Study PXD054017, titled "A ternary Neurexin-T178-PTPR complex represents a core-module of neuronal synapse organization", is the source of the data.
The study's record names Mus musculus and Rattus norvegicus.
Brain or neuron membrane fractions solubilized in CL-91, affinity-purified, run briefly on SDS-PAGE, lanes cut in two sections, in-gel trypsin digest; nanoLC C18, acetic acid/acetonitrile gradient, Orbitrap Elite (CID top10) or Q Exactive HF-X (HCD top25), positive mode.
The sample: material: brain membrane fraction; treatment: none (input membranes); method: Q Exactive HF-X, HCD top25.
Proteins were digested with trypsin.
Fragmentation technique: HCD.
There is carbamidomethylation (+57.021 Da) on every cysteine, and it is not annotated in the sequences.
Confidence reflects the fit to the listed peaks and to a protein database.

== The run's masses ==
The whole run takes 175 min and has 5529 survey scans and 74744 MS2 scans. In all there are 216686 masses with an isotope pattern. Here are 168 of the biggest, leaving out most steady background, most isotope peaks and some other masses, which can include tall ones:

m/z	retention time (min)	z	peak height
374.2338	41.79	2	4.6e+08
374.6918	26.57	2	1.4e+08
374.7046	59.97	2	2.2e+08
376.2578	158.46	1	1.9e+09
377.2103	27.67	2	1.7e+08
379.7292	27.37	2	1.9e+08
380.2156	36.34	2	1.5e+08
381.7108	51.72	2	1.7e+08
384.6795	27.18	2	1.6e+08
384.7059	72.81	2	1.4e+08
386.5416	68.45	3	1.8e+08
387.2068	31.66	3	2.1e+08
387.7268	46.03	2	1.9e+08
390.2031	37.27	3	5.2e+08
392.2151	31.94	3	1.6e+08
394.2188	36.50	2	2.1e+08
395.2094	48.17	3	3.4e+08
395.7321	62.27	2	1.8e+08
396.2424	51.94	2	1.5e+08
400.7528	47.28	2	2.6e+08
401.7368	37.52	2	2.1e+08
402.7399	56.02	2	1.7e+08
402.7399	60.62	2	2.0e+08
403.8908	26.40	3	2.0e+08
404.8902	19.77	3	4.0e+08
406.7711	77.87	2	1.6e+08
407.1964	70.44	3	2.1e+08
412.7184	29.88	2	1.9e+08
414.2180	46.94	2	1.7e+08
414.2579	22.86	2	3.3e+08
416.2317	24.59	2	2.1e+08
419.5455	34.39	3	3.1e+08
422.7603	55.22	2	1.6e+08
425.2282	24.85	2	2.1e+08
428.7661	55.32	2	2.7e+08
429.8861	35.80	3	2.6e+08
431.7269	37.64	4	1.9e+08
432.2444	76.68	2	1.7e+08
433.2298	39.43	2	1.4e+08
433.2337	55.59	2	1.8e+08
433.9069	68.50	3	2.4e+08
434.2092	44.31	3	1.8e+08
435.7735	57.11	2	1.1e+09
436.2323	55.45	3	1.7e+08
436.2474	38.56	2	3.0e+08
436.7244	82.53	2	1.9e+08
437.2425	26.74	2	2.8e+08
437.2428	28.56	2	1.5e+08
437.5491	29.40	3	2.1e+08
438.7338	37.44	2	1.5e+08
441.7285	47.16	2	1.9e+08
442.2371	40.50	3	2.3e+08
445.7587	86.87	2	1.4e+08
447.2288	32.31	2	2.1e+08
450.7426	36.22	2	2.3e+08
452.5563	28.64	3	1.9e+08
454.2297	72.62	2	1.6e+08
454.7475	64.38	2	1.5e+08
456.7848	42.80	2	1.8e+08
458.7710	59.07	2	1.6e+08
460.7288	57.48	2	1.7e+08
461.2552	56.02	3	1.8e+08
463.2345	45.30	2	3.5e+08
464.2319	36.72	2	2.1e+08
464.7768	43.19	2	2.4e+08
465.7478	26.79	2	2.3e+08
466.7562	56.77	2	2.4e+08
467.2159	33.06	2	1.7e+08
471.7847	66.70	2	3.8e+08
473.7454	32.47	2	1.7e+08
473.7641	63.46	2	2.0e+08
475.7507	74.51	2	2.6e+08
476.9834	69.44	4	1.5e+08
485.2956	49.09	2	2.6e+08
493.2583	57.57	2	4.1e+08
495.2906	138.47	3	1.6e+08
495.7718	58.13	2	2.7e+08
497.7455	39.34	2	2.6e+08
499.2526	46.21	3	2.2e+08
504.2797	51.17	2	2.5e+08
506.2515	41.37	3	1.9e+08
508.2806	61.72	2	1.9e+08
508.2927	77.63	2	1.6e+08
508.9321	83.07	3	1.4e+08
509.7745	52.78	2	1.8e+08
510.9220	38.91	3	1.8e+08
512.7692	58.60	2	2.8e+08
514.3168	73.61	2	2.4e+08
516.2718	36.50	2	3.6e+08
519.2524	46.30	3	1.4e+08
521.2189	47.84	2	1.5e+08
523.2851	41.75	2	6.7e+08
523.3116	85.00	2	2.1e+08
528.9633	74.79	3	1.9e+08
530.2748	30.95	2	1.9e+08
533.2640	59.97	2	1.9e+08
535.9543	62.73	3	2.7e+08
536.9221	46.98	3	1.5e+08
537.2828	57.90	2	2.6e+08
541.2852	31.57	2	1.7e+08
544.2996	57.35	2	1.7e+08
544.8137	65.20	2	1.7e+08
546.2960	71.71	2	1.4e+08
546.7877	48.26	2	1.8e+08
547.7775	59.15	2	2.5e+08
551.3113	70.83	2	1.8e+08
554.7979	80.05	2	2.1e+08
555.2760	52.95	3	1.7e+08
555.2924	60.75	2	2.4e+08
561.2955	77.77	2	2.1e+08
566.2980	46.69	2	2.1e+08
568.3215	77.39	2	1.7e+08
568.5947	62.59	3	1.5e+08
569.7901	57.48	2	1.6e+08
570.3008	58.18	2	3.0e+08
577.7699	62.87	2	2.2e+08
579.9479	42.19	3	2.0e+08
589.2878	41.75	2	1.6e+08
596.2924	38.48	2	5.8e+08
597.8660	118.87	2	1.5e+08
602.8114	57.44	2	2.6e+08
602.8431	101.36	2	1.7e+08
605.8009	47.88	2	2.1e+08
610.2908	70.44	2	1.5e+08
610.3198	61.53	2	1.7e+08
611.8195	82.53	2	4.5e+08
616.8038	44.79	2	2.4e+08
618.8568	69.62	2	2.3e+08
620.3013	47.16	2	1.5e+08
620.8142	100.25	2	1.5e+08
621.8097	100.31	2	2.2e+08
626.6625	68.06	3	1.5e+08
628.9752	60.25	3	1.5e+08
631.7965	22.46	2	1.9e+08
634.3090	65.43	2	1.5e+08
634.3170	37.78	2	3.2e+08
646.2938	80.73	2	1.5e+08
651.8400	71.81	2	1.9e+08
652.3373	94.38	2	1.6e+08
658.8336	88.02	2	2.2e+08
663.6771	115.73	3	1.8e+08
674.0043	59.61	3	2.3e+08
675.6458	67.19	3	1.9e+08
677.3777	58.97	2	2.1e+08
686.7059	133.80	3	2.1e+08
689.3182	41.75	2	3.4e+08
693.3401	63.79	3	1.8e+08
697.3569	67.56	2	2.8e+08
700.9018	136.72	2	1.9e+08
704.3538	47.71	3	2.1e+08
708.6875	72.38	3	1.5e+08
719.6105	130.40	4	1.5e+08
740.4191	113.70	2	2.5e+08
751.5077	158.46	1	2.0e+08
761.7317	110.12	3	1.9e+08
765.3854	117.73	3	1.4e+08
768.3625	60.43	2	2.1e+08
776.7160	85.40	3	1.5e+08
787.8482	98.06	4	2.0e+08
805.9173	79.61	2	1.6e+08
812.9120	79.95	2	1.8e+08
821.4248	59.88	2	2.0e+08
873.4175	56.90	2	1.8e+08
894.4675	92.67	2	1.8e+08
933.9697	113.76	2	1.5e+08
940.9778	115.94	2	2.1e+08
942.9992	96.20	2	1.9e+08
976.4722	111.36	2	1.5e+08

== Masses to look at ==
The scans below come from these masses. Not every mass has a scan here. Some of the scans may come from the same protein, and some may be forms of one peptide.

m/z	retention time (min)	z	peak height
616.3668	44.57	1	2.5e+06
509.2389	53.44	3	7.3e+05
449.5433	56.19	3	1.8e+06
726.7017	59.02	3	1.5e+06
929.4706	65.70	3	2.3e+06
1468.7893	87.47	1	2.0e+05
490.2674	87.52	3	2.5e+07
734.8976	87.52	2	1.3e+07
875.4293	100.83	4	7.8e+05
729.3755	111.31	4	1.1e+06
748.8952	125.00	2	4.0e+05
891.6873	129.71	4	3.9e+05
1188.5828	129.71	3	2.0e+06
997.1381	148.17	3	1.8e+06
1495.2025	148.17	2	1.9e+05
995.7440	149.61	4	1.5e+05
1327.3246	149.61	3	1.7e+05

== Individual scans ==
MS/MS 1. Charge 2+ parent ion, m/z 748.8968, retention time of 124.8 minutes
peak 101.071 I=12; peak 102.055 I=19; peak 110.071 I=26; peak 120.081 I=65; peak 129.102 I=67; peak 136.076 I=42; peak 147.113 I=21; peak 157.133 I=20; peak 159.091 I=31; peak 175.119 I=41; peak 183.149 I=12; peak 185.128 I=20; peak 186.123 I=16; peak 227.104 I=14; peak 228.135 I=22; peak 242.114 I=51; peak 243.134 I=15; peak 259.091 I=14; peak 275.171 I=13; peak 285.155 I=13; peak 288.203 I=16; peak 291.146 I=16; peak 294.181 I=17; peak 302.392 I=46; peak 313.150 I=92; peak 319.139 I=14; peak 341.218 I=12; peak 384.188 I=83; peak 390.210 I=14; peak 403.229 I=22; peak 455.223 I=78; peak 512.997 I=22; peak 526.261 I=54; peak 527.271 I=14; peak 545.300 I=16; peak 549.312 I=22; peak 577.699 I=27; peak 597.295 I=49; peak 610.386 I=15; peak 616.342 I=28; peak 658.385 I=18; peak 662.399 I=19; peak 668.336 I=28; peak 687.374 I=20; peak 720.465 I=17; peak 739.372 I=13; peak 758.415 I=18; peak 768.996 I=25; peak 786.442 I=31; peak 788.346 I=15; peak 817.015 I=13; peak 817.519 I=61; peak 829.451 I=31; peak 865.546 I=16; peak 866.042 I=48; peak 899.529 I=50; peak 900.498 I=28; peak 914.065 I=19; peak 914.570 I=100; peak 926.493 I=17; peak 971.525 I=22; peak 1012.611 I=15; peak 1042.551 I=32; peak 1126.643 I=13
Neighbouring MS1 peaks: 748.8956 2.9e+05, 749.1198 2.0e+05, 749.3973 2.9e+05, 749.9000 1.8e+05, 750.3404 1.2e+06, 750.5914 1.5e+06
What each peak is:
ion	m/z
y1	147.113
y3	275.171
y5	403.229
y7	545.300
y8	616.342
y9	687.374
y10	758.415
y11	829.451
y13	971.525
b3	242.114
b4	313.150
b5	384.188
b6	455.223
b7	526.261
b8	597.295
b9	668.336
b10	739.372
y1-H2O	129.102
y2-H2O	186.123
a4	285.155
b7 M+1	527.271
Sequence: (fo)-AAAAAAAAAAAAAAAGAAGK [fairly confident, 90%]

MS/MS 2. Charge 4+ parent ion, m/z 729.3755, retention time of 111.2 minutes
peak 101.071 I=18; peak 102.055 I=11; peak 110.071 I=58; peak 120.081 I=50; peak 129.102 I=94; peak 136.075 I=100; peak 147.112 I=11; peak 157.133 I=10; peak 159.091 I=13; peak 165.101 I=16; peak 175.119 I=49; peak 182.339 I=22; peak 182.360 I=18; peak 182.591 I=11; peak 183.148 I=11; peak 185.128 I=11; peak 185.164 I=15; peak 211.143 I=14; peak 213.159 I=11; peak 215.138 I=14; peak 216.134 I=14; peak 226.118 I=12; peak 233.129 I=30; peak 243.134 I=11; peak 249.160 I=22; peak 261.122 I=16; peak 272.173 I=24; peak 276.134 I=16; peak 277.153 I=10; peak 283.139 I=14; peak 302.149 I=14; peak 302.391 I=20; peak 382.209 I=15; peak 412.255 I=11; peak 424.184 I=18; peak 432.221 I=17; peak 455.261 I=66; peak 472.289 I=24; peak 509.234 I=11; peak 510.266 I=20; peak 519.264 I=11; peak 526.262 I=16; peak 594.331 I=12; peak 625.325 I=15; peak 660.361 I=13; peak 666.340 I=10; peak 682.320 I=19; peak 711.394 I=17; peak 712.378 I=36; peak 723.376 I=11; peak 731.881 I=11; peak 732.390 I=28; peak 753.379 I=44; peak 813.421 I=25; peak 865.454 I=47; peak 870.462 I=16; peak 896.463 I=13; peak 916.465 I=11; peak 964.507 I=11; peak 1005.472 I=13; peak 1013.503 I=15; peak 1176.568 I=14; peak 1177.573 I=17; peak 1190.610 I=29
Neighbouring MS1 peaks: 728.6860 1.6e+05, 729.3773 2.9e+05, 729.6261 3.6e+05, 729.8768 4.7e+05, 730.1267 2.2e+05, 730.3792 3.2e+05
What each peak is:
ion	m/z
y3	432.221
y4	519.264
y5	682.320
y10	1190.610
y13++	731.881
y14++	813.421
b5	526.262
b6	625.325
b7	753.379
b9	1013.503
b10	1176.568
y2-H2O	277.153
y13-NH3++	723.376
b2-H2O	226.118
b5-NH3	509.234
a2	216.134
int. PAN	283.139
int. PANV	382.209
int. LNIA	412.255
int. PYY	424.184
int. PANVQ	510.266
imm Q	101.071
imm H	110.071
imm Y	136.075
b10 M+1	1177.573
Sequence: DKPANVQPYYLYGSKPLNIAYSHIY [fairly confident, 90%]

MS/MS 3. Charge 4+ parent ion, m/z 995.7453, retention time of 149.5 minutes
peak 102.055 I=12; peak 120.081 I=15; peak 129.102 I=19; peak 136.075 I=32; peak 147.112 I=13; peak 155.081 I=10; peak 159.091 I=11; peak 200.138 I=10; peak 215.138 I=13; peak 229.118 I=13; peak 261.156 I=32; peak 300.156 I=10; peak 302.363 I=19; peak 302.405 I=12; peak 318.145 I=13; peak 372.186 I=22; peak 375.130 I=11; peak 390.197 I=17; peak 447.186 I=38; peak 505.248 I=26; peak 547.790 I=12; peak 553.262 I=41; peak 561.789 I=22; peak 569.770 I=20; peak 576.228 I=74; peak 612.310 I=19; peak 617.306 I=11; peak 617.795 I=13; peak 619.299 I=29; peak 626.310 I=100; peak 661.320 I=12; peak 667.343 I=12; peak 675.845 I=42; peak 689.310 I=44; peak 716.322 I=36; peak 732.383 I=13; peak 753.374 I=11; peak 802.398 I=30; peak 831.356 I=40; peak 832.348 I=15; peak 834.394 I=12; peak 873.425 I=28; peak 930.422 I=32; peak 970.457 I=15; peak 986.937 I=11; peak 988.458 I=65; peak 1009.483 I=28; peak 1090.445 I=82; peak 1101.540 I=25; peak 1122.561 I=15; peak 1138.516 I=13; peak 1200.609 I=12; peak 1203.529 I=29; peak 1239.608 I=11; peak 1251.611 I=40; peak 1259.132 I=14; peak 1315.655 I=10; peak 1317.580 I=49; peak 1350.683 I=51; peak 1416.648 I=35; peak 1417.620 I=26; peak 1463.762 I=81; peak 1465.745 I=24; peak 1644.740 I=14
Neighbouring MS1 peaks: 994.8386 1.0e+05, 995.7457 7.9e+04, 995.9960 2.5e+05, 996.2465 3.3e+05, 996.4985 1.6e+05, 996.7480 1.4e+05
What each peak is:
ion	m/z
y1	147.112
y2	261.156
y3	390.197
y4	553.262
y5	716.322
y6	831.356
y7	930.422
y8	1090.445
y9	1203.529
y10	1317.580
y11	1416.648
y13	1644.740
y22++	1315.655
b2	215.138
b6	753.374
b8	1009.483
b8++	505.248
b9	1122.561
b9++	561.789
b10	1251.611
b10++	626.310
b11	1350.683
b11++	675.845
b12	1463.762
b12++	732.383
y1-H2O	129.102
y3-H2O	372.186
b10-H2O++	617.306
b10-NH3++	617.795
b11-NH3++	667.343
int. PG	155.081
int. EV	229.118
int. LAD	300.156
int. PGY	318.145
int. CVD	375.130
int. PGYE	447.186
int. PGYEE	576.228
int. PGYEEL	689.310
imm E	102.055
imm Y	136.075
y6 M+1	832.348
Sequence: ITQCLHQQLEVIPGYEELLADIVNICVDYYENK [confident, 99%]

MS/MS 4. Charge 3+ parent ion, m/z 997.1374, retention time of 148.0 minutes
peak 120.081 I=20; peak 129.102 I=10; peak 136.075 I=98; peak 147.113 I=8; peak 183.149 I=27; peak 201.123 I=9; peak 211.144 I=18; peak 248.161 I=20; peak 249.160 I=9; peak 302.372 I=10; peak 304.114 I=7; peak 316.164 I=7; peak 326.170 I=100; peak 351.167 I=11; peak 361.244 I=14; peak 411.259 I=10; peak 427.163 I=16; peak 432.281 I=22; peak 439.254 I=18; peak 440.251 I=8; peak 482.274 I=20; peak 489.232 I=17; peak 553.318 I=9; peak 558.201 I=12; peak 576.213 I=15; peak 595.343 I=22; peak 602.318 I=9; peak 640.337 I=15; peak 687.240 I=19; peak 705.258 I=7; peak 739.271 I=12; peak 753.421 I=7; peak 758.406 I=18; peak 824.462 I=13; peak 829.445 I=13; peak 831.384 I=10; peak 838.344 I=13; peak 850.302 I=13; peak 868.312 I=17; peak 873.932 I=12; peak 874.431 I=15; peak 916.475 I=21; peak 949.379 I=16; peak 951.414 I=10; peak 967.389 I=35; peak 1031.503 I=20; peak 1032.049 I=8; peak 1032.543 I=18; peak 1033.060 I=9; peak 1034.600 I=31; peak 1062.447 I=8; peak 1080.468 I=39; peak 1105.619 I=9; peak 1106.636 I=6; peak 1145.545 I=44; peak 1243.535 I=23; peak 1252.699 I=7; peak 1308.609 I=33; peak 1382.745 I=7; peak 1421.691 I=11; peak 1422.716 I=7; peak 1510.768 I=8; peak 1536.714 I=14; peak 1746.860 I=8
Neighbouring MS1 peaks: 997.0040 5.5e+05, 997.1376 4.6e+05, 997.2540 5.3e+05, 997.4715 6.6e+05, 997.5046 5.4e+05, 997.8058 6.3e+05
What each peak is:
ion	m/z
y1	147.113
y2	248.161
y3	361.244
y4	432.281
y5	595.343
y6	758.406
y7	829.445
y8	916.475
y9	1031.503
y10	1145.545
y11	1308.609
y12	1421.691
y13	1536.714
y15	1746.860
y15++	873.932
b5	576.213
b6	705.258
b7	868.312
b8	967.389
b9	1080.468
b10	1243.535
y1-H2O	129.102
b4-H2O	427.163
b5-H2O	558.201
b6-H2O	687.240
b7-H2O	850.302
b8-H2O	949.379
int. PL-CO	183.149
int. PL	211.144
int. PLD	326.170
int. PLDL	439.254
int. YPLD	489.232
int. PLDLY	602.318
int. PSMMEY	739.271
imm Y	136.075
int. PLDL M+1	440.251
y15++ M+1	874.431
y12 M+1	1422.716
Sequence: EPSMMEYVLYPLDLYNDSAYYALTK [confident, 99%]

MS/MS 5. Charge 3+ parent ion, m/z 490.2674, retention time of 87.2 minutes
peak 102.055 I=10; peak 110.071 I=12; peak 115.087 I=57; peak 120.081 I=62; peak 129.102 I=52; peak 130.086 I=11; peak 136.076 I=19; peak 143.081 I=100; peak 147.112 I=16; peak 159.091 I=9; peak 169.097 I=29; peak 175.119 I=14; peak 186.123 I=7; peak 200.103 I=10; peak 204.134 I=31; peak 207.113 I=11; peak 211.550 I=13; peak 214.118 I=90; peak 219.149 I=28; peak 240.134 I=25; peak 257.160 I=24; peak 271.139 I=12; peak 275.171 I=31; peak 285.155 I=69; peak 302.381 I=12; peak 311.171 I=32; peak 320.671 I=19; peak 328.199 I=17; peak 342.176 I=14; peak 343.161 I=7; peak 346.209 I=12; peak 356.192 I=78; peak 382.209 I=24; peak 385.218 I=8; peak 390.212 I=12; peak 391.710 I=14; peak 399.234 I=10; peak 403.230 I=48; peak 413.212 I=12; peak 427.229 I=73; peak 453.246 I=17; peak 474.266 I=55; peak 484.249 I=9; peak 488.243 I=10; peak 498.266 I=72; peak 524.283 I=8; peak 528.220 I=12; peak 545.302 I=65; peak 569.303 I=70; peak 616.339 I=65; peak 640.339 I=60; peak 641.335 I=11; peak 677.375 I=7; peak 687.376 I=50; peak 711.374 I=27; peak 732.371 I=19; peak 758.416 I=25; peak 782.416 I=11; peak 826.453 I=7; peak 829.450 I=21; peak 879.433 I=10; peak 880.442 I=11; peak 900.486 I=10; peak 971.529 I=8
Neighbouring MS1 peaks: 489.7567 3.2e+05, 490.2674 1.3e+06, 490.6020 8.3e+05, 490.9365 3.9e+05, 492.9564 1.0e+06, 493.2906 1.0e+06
Against scan 1, the neutral mass is about 28.00 Da lighter. The peaks in common include scan 1's y3, y5, y7, y8, y9, y10, y11 and y13. Shifted by that mass: scan 1's b3 to 214.118, b4 to 285.155, b5 to 356.192, b6 to 427.229, b7 to 498.266.
What each peak is:
ion	m/z
y1	147.112
y2	204.134
y3	275.171
y4	346.209
y5	403.230
y6	474.266
y7	545.302
y8	616.339
y9	687.376
y10	758.416
y11	829.450
y12	900.486
y13	971.529
b2	143.081
b3	214.118
b4	285.155
b5	356.192
b6	427.229
b7	498.266
b8	569.303
b9	640.339
b10	711.374
b11	782.416
y1-H2O	129.102
y1-NH3	130.086
y3-H2O	257.160
y4-H2O	328.199
a2	115.087
a3	186.123
a6	399.234
int. AAG	200.103
int. AAAG	271.139
b9 M+1	641.335
Sequence: AAAAAAAAAAAAAAAGAAGK [confident, 99%]

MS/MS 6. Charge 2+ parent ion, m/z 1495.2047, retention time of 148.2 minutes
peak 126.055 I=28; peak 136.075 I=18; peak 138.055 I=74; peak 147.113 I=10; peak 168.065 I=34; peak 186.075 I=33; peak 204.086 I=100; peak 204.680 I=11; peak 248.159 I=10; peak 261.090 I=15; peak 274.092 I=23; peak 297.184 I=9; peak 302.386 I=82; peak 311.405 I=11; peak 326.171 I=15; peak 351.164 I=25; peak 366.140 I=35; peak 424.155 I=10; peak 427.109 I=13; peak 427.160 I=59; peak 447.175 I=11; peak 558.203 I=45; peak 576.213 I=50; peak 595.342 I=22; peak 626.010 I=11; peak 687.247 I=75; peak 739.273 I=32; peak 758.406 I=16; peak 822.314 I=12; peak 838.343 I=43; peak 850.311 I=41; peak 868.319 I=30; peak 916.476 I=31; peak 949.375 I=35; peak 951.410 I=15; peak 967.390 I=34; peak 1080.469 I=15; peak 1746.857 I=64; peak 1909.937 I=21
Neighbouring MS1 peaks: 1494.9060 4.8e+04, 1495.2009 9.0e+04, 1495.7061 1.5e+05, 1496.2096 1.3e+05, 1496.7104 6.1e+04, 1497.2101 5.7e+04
Same neutral mass as scan 4, at another charge and at about the same time. The peaks in common include scan 4's b8, b9, y1, y2, y5, y6, y8 and y15.
What each peak is:
ion	m/z
y1	147.113
y2	248.159
y5	595.342
y6	758.406
y8	916.476
y15	1746.857
y16	1909.937
b5	576.213
b7	868.319
b8	967.390
b9	1080.469
b4-H2O	427.160
b5-H2O	558.203
b6-H2O	687.247
b7-H2O	850.311
b8-H2O	949.375
int. ME	261.090
int. PLD	326.171
int. MEY	424.155
int. PSMM	447.175
int. PSMMEY	739.273
imm Y	136.075
Sequence: EPSMMEYVLYPLDLYNDSAYYALTK [fairly confident, 90%]

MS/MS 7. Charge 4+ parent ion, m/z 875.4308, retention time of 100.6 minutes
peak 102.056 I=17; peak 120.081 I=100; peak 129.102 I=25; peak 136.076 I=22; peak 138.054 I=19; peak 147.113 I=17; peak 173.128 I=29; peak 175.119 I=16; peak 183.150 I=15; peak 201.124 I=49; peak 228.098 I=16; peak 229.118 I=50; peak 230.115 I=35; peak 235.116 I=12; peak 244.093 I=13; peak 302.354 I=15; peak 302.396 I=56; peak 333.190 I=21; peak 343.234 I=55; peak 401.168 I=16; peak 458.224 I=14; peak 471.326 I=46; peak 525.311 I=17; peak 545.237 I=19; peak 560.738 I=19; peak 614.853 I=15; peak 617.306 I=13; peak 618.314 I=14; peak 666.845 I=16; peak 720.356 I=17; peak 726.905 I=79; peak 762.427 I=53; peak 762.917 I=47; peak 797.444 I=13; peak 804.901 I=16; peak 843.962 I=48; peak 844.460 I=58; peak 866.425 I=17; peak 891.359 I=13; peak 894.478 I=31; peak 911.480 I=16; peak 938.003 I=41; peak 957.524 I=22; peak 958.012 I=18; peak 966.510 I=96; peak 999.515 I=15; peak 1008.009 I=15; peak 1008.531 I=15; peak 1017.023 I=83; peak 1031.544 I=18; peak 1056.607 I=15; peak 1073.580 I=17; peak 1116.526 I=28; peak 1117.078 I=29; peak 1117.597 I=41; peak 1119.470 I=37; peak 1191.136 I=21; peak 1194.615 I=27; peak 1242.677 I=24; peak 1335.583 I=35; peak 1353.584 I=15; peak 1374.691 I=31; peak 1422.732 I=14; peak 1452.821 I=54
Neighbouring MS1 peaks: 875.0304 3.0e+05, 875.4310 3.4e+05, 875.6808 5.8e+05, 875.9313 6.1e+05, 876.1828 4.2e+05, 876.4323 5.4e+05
What each peak is:
ion	m/z
y1	147.113
y3	343.234
y4	471.326
y8	957.524
y9	1056.607
y11	1242.677
y13	1452.821
y13++	726.905
y14++	762.427
y15++	843.962
y16++	894.478
y17++	938.003
y18++	966.510
y19++	1017.023
y20++	1073.580
b2	229.118
b4	401.168
b12	1353.584
y1-H2O	129.102
y18-NH3++	958.012
y19-H2O++	1008.009
y19-NH3++	1008.531
b12-H2O	1335.583
a2	201.124
int. NE	244.093
imm E	102.056
imm F	120.081
imm Y	136.076
y14++ M+1	762.917
y15++ M+1	844.460
Sequence: VEGDTCSLNEFTITGSTYAPIGEVQKDDKPVK [confident, 99%]

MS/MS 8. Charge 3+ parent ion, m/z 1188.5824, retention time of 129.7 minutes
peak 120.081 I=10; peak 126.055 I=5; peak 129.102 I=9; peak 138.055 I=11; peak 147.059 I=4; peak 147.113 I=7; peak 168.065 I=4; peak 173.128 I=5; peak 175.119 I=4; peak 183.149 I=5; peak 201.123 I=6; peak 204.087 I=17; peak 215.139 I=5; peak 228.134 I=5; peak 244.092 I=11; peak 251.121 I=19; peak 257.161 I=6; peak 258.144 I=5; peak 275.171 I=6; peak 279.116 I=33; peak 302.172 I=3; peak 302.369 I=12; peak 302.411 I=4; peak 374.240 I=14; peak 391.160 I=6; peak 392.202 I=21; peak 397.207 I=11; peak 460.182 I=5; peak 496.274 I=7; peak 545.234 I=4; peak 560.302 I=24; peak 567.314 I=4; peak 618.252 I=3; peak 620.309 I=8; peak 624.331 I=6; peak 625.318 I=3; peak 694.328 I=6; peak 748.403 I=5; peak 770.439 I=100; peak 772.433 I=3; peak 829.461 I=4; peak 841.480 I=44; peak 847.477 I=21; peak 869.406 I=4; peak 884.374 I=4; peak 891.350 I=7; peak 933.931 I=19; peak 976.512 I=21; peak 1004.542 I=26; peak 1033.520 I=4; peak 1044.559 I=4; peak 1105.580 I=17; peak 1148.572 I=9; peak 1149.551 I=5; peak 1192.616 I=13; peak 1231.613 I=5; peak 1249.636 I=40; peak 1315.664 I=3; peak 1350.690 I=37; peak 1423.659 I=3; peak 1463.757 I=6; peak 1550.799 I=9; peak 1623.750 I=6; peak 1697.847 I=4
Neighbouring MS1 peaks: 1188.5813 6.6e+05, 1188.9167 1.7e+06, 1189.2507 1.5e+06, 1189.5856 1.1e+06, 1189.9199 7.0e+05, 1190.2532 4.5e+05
What each peak is:
ion	m/z
y1	147.113
y2	275.171
y3	374.240
y5	560.302
y7	770.439
y8	841.480
y9	1004.542
y10	1105.580
y11	1192.616
y13	1350.690
y14	1463.757
b2	279.116
b3	392.202
b5	620.309
b6	748.403
b7	847.477
b8	976.512
b9	1033.520
b10	1148.572
b11	1249.636
b11++	625.318
y1-H2O	129.102
y2-H2O	257.161
y2-NH3	258.144
b7-H2O	829.461
b11-H2O	1231.613
b20-NH3++	1149.551
a2	251.121
int. SL-CO	173.128
int. SL	201.123
int. TI	215.139
int. LN	228.134
int. NE	244.092
int. NEF	391.160
int. PIGE	397.207
int. PIGEV	496.274
int. PIGEVQ	624.331
imm F	120.081
Sequence: MFILDKVEGDTCSLNEFTITGSTYAPIGEVQK [confident, 99%]

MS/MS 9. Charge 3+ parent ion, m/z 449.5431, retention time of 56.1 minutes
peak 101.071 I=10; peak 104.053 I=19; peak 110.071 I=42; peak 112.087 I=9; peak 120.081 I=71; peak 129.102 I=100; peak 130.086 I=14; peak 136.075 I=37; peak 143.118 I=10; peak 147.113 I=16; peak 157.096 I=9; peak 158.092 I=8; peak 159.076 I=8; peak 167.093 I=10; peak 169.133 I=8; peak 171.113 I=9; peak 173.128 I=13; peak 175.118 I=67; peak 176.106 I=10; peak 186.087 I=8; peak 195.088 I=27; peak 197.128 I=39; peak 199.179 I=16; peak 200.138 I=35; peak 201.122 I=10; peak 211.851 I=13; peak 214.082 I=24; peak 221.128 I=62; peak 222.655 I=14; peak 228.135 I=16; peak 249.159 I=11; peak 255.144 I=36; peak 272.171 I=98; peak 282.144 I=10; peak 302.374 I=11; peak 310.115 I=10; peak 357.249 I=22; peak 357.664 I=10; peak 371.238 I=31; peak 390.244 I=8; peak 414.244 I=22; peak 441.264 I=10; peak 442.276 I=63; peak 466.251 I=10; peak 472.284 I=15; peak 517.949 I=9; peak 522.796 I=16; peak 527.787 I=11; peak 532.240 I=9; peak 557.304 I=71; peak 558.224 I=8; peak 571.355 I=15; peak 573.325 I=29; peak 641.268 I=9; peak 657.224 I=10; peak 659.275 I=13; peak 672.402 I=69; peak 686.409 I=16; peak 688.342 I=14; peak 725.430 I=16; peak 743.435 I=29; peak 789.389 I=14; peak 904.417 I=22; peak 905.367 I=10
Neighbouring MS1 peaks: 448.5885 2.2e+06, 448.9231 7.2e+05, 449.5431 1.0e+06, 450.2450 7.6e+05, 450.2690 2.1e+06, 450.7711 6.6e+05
What each peak is:
ion	m/z
y1	175.118
y2	272.171
y3	371.238
y4	442.276
y5	557.304
y6	688.342
y7	789.389
y8	904.417
b5	558.224
b6	659.275
y1-NH3	158.092
y2-NH3	255.144
b6-H2O	641.268
a2	221.128
int. AV-CO	143.118
int. GH-CO	167.093
int. VP-CO	169.133
int. AV	171.113
int. GH	195.088
int. VP	197.128
int. GHN(deam)	310.115
imm M	104.053
imm H	110.071
imm R-NH3	112.087
imm F	120.081
Sequence: TFGHN(deam)TMDAVPR [confident, 98%]

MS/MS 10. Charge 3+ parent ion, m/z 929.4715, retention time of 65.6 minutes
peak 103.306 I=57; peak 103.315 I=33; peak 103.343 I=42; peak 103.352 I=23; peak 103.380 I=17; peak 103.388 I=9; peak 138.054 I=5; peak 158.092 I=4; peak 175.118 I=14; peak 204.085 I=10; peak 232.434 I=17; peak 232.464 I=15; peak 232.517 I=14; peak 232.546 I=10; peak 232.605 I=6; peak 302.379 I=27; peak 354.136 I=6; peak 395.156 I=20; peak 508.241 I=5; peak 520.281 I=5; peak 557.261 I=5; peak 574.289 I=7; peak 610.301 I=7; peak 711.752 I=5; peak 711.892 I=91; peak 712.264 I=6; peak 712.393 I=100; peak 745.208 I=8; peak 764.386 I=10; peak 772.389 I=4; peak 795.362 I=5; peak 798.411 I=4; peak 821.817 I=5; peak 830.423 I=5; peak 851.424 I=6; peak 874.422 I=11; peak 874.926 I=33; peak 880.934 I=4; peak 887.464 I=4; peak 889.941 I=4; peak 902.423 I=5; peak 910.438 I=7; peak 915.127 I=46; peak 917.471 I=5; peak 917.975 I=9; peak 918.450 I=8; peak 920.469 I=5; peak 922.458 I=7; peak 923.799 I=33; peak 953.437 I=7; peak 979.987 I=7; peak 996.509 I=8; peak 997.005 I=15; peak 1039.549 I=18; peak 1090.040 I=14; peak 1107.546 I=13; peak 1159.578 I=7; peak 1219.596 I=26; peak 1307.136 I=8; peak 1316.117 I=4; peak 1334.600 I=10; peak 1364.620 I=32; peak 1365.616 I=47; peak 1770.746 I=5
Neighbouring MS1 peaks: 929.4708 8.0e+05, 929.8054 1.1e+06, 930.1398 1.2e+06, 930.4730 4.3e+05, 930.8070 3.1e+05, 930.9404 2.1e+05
What each peak is:
ion	m/z
y1	175.118
y5	574.289
y7	772.389
y10	1039.549
y10++	520.281
y14++	711.892
y19++	917.471
y21++	996.509
b5	354.136
b9	795.362
b11	953.437
b16	1364.620
b20++	874.422
y1-NH3	158.092
y5-NH3	557.261
p-NH3+++	923.799
y14++ M+1	712.393
y19++ M+1	917.975
y21++ M+1	997.005
b16 M+1	1365.616
Sequence: (pyro)-QAGGGVRGEGTPAAGDGLGRPLGPTPSQSR [fairly confident, 90%]

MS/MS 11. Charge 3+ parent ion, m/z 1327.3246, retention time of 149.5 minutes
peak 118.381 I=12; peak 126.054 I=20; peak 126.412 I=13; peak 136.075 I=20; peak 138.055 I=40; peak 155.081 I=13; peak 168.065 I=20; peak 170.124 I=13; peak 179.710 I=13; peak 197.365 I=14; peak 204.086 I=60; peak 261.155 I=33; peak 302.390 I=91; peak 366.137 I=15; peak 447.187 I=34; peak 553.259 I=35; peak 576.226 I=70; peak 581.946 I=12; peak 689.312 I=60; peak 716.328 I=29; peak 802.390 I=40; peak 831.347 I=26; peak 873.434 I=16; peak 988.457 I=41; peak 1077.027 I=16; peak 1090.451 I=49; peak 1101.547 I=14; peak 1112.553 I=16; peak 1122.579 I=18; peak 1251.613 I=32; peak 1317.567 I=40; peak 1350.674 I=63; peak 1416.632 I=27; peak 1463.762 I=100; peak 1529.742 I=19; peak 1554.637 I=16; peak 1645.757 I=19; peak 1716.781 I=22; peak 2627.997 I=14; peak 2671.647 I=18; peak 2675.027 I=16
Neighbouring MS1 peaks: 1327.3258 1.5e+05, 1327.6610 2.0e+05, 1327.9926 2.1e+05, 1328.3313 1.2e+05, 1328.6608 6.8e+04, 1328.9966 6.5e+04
The same neutral mass as scan 3, at another charge and at about the same time. Shared peaks include scan 3's b12, y2, y4, y5, y6, y8, y10 and y11.
What each peak is:
ion	m/z
y2	261.155
y4	553.259
y5	716.328
y6	831.347
y8	1090.451
y10	1317.567
y11	1416.632
y12	1529.742
b9	1122.579
b10	1251.613
b11	1350.674
b12	1463.762
int. PGYE	447.187
int. PGYEE	576.226
int. PGYEEL	689.312
imm Y	136.075
Sequence: ITQCLHQQLEVIPGYEELLADIVNICVDYYENK [fairly confident, 90%]

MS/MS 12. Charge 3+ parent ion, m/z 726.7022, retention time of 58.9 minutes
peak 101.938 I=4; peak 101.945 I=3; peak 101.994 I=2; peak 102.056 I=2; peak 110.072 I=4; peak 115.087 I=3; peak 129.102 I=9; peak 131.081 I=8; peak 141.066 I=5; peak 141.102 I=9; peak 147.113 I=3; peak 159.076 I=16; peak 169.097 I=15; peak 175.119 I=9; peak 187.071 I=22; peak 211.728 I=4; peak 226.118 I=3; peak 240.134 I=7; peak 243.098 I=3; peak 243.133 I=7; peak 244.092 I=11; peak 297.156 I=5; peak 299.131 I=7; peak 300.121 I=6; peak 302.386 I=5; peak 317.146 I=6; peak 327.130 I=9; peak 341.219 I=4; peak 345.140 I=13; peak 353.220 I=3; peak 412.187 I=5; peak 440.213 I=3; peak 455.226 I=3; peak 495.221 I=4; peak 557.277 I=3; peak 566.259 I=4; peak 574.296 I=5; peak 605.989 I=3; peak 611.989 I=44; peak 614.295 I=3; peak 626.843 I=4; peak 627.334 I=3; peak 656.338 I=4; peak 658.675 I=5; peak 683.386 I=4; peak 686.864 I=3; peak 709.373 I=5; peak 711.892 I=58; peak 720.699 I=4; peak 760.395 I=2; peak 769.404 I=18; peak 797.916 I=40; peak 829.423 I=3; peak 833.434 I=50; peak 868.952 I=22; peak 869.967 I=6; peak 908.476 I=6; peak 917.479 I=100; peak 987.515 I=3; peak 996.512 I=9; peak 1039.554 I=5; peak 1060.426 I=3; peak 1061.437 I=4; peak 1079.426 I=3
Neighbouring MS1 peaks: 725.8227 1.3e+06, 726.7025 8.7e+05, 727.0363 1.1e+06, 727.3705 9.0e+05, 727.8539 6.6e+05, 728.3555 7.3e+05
Relative to scan 10, the neutral mass is about 608.31 Da lighter. The peaks in common include scan 10's y1, y5, y10, y14++, y19++ and y21++.
What each peak is:
ion	m/z
y1	175.119
y5	574.296
y8	829.423
y10	1039.554
y12++	626.843
y13++	683.386
y14++	711.892
y15++	769.404
y16++	797.916
y17++	833.434
y18++	868.952
y19++	917.479
y21++	996.512
b2	187.071
b3	244.092
b4	345.140
y15-H2O++	760.395
y19-H2O++	908.476
y21-H2O++	987.515
b4-H2O	327.130
b6-H2O	495.221
b7-H2O	566.259
a2	159.076
a4	317.146
p-H2O+++	720.699
int. PA-CO	141.102
int. PA	169.097
int. PAA	240.134
int. PAAG	297.156
int. PAAGD	412.187
imm E	102.056
y12++ M+1	627.334
Sequence: GEGTPAAGDGLGRPLGPTPSQSR [confident, 99%]

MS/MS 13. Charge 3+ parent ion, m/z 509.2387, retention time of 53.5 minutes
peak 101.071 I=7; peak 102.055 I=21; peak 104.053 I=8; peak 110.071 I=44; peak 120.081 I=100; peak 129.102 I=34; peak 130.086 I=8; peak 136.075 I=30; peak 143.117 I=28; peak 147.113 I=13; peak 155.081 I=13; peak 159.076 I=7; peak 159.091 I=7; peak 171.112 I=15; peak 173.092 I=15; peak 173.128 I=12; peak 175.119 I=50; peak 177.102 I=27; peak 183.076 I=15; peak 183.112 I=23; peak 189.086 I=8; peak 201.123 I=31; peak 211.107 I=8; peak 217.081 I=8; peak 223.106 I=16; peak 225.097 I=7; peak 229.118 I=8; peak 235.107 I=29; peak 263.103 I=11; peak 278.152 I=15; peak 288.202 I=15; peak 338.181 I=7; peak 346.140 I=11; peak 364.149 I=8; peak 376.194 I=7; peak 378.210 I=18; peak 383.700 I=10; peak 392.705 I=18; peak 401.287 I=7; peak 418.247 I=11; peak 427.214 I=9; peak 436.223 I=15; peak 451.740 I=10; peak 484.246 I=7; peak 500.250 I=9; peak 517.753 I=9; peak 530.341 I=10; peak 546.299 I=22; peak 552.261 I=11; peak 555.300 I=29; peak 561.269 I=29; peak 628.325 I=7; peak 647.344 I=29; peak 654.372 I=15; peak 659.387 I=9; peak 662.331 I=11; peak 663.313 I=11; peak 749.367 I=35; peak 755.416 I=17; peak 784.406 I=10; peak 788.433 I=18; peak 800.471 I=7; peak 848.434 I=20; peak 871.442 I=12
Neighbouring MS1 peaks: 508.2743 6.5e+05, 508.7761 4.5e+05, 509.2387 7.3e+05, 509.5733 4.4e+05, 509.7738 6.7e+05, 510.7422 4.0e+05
What each peak is:
ion	m/z
y1	175.119
y3	376.194
y5	546.299
y6	647.344
y7	784.406
y7++	392.705
y8	871.442
y8++	436.223
y9++	517.753
y10++	561.269
y12++	663.313
y7-H2O++	383.700
y8-H2O++	427.214
y10-H2O++	552.261
b2-H2O	183.076
a1	102.055
a2	173.092
int. GL-CO	143.117
int. TG	159.076
int. GL	171.112
int. LS-CO	173.128
int. LS-H2O	183.112
int. LS	201.123
int. SH	225.097
int. FS	235.107
imm H	110.071
imm F	120.081
imm Y	136.075
Sequence: EAGFSYSHTGLSNR [confident, 99%]

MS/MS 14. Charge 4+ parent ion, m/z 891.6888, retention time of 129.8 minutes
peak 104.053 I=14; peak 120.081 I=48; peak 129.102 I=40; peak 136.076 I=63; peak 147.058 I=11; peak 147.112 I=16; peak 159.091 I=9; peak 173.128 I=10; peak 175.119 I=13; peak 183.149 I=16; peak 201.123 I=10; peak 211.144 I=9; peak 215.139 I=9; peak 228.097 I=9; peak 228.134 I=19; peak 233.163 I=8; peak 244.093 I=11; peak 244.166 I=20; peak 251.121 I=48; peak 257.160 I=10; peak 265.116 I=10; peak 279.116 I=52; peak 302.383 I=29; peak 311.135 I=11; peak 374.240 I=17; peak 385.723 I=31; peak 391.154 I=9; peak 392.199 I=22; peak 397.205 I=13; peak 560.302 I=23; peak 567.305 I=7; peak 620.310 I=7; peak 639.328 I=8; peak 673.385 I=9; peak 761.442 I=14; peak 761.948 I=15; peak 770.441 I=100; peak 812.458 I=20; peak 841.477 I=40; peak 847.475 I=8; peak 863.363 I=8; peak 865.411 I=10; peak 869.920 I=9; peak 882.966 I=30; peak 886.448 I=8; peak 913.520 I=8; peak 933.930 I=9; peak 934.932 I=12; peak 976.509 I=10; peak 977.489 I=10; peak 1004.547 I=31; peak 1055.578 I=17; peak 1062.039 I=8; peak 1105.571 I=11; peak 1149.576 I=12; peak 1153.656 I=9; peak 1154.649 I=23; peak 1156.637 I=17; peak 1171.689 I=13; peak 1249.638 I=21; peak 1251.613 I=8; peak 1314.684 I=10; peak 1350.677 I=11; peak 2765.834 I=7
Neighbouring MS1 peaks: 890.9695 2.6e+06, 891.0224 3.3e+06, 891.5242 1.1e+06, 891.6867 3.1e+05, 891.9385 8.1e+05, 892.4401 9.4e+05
Same neutral mass as scan 8, at another charge and at about the same time. The peaks in common include that scan's b8, y1, y3, y5, y7, y8, y9 and y13.
What each peak is:
ion	m/z
y1	147.112
y3	374.240
y5	560.302
y6	673.385
y7	770.441
y7++	385.723
y8	841.477
y9	1004.547
y13	1350.677
b2	279.116
b3	392.199
b5	620.310
b7	847.475
b8	976.509
y1-H2O	129.102
y2-H2O	257.160
a2	251.121
int. SL-CO	173.128
int. PI-CO	183.149
int. SL	201.123
int. PI	211.144
int. TI	215.139
int. LN	228.134
int. NE	244.093
int. TY	265.116
int. NEF	391.154
int. PIGE	397.205
imm M	104.053
imm F	120.081
imm Y	136.076
Sequence: MFILDKVEGDTCSLNEFTITGSTYAPIGEVQK [fairly confident, 90%]

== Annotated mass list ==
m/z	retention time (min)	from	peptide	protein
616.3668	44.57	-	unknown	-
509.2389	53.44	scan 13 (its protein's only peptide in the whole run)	EAGFSYSHTGLSNR	Pik3ca (rests on one peptide)
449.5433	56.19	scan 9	TFGHN(deam)TMDAVPR	Slc12a2
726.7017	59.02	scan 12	GEGTPAAGDGLGRPLGPTPSQSR	Slc12a2
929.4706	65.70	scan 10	(pyro)-QAGGGVRGEGTPAAGDGLGRPLGPTPSQSR	Slc12a2
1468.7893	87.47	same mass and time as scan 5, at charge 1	AAAAAAAAAAAAAAAGAAGK	Slc12a2
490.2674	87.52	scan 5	AAAAAAAAAAAAAAAGAAGK	Slc12a2
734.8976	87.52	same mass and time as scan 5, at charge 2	AAAAAAAAAAAAAAAGAAGK	Slc12a2
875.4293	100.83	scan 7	VEGDTCSLNEFTITGSTYAPIGEVQKDDKPVK	Atp2a2
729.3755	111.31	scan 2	DKPANVQPYYLYGSKPLNIAYSHIY	Cyfip2
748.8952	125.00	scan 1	(fo)-AAAAAAAAAAAAAAAGAAGK	Slc12a2
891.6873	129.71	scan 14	MFILDKVEGDTCSLNEFTITGSTYAPIGEVQK	Atp2a2
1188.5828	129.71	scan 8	MFILDKVEGDTCSLNEFTITGSTYAPIGEVQK	Atp2a2
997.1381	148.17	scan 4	EPSMMEYVLYPLDLYNDSAYYALTK	Cyfip2
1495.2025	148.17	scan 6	EPSMMEYVLYPLDLYNDSAYYALTK	Cyfip2
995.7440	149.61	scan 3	ITQCLHQQLEVIPGYEELLADIVNICVDYYENK	Cyfip2
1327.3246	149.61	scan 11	ITQCLHQQLEVIPGYEELLADIVNICVDYYENK	Cyfip2

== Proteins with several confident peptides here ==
- Scans 1, 5, 9, 10 and 12: 4 peptides of Solute carrier family 12 member 2 (Slc12a2, P55012). These scans cover residues 48-77, 90-109 and 205-216 of its 1205 residues.
- Scans 2, 3, 4, 6 and 11: 3 peptides of Cytoplasmic FMR1-interacting protein 2 (Cyfip2, Q5SQX6). These scans cover residues 220-252, 656-680 and 877-901 of its 1253 residues.
- Scans 7, 8 and 14: 2 peptides of Sarcoplasmic/endoplasmic reticulum calcium ATPase 2 (Atp2a2, P11507, Rattus norvegicus). These scans cover residues 366-403 of its 1043 residues.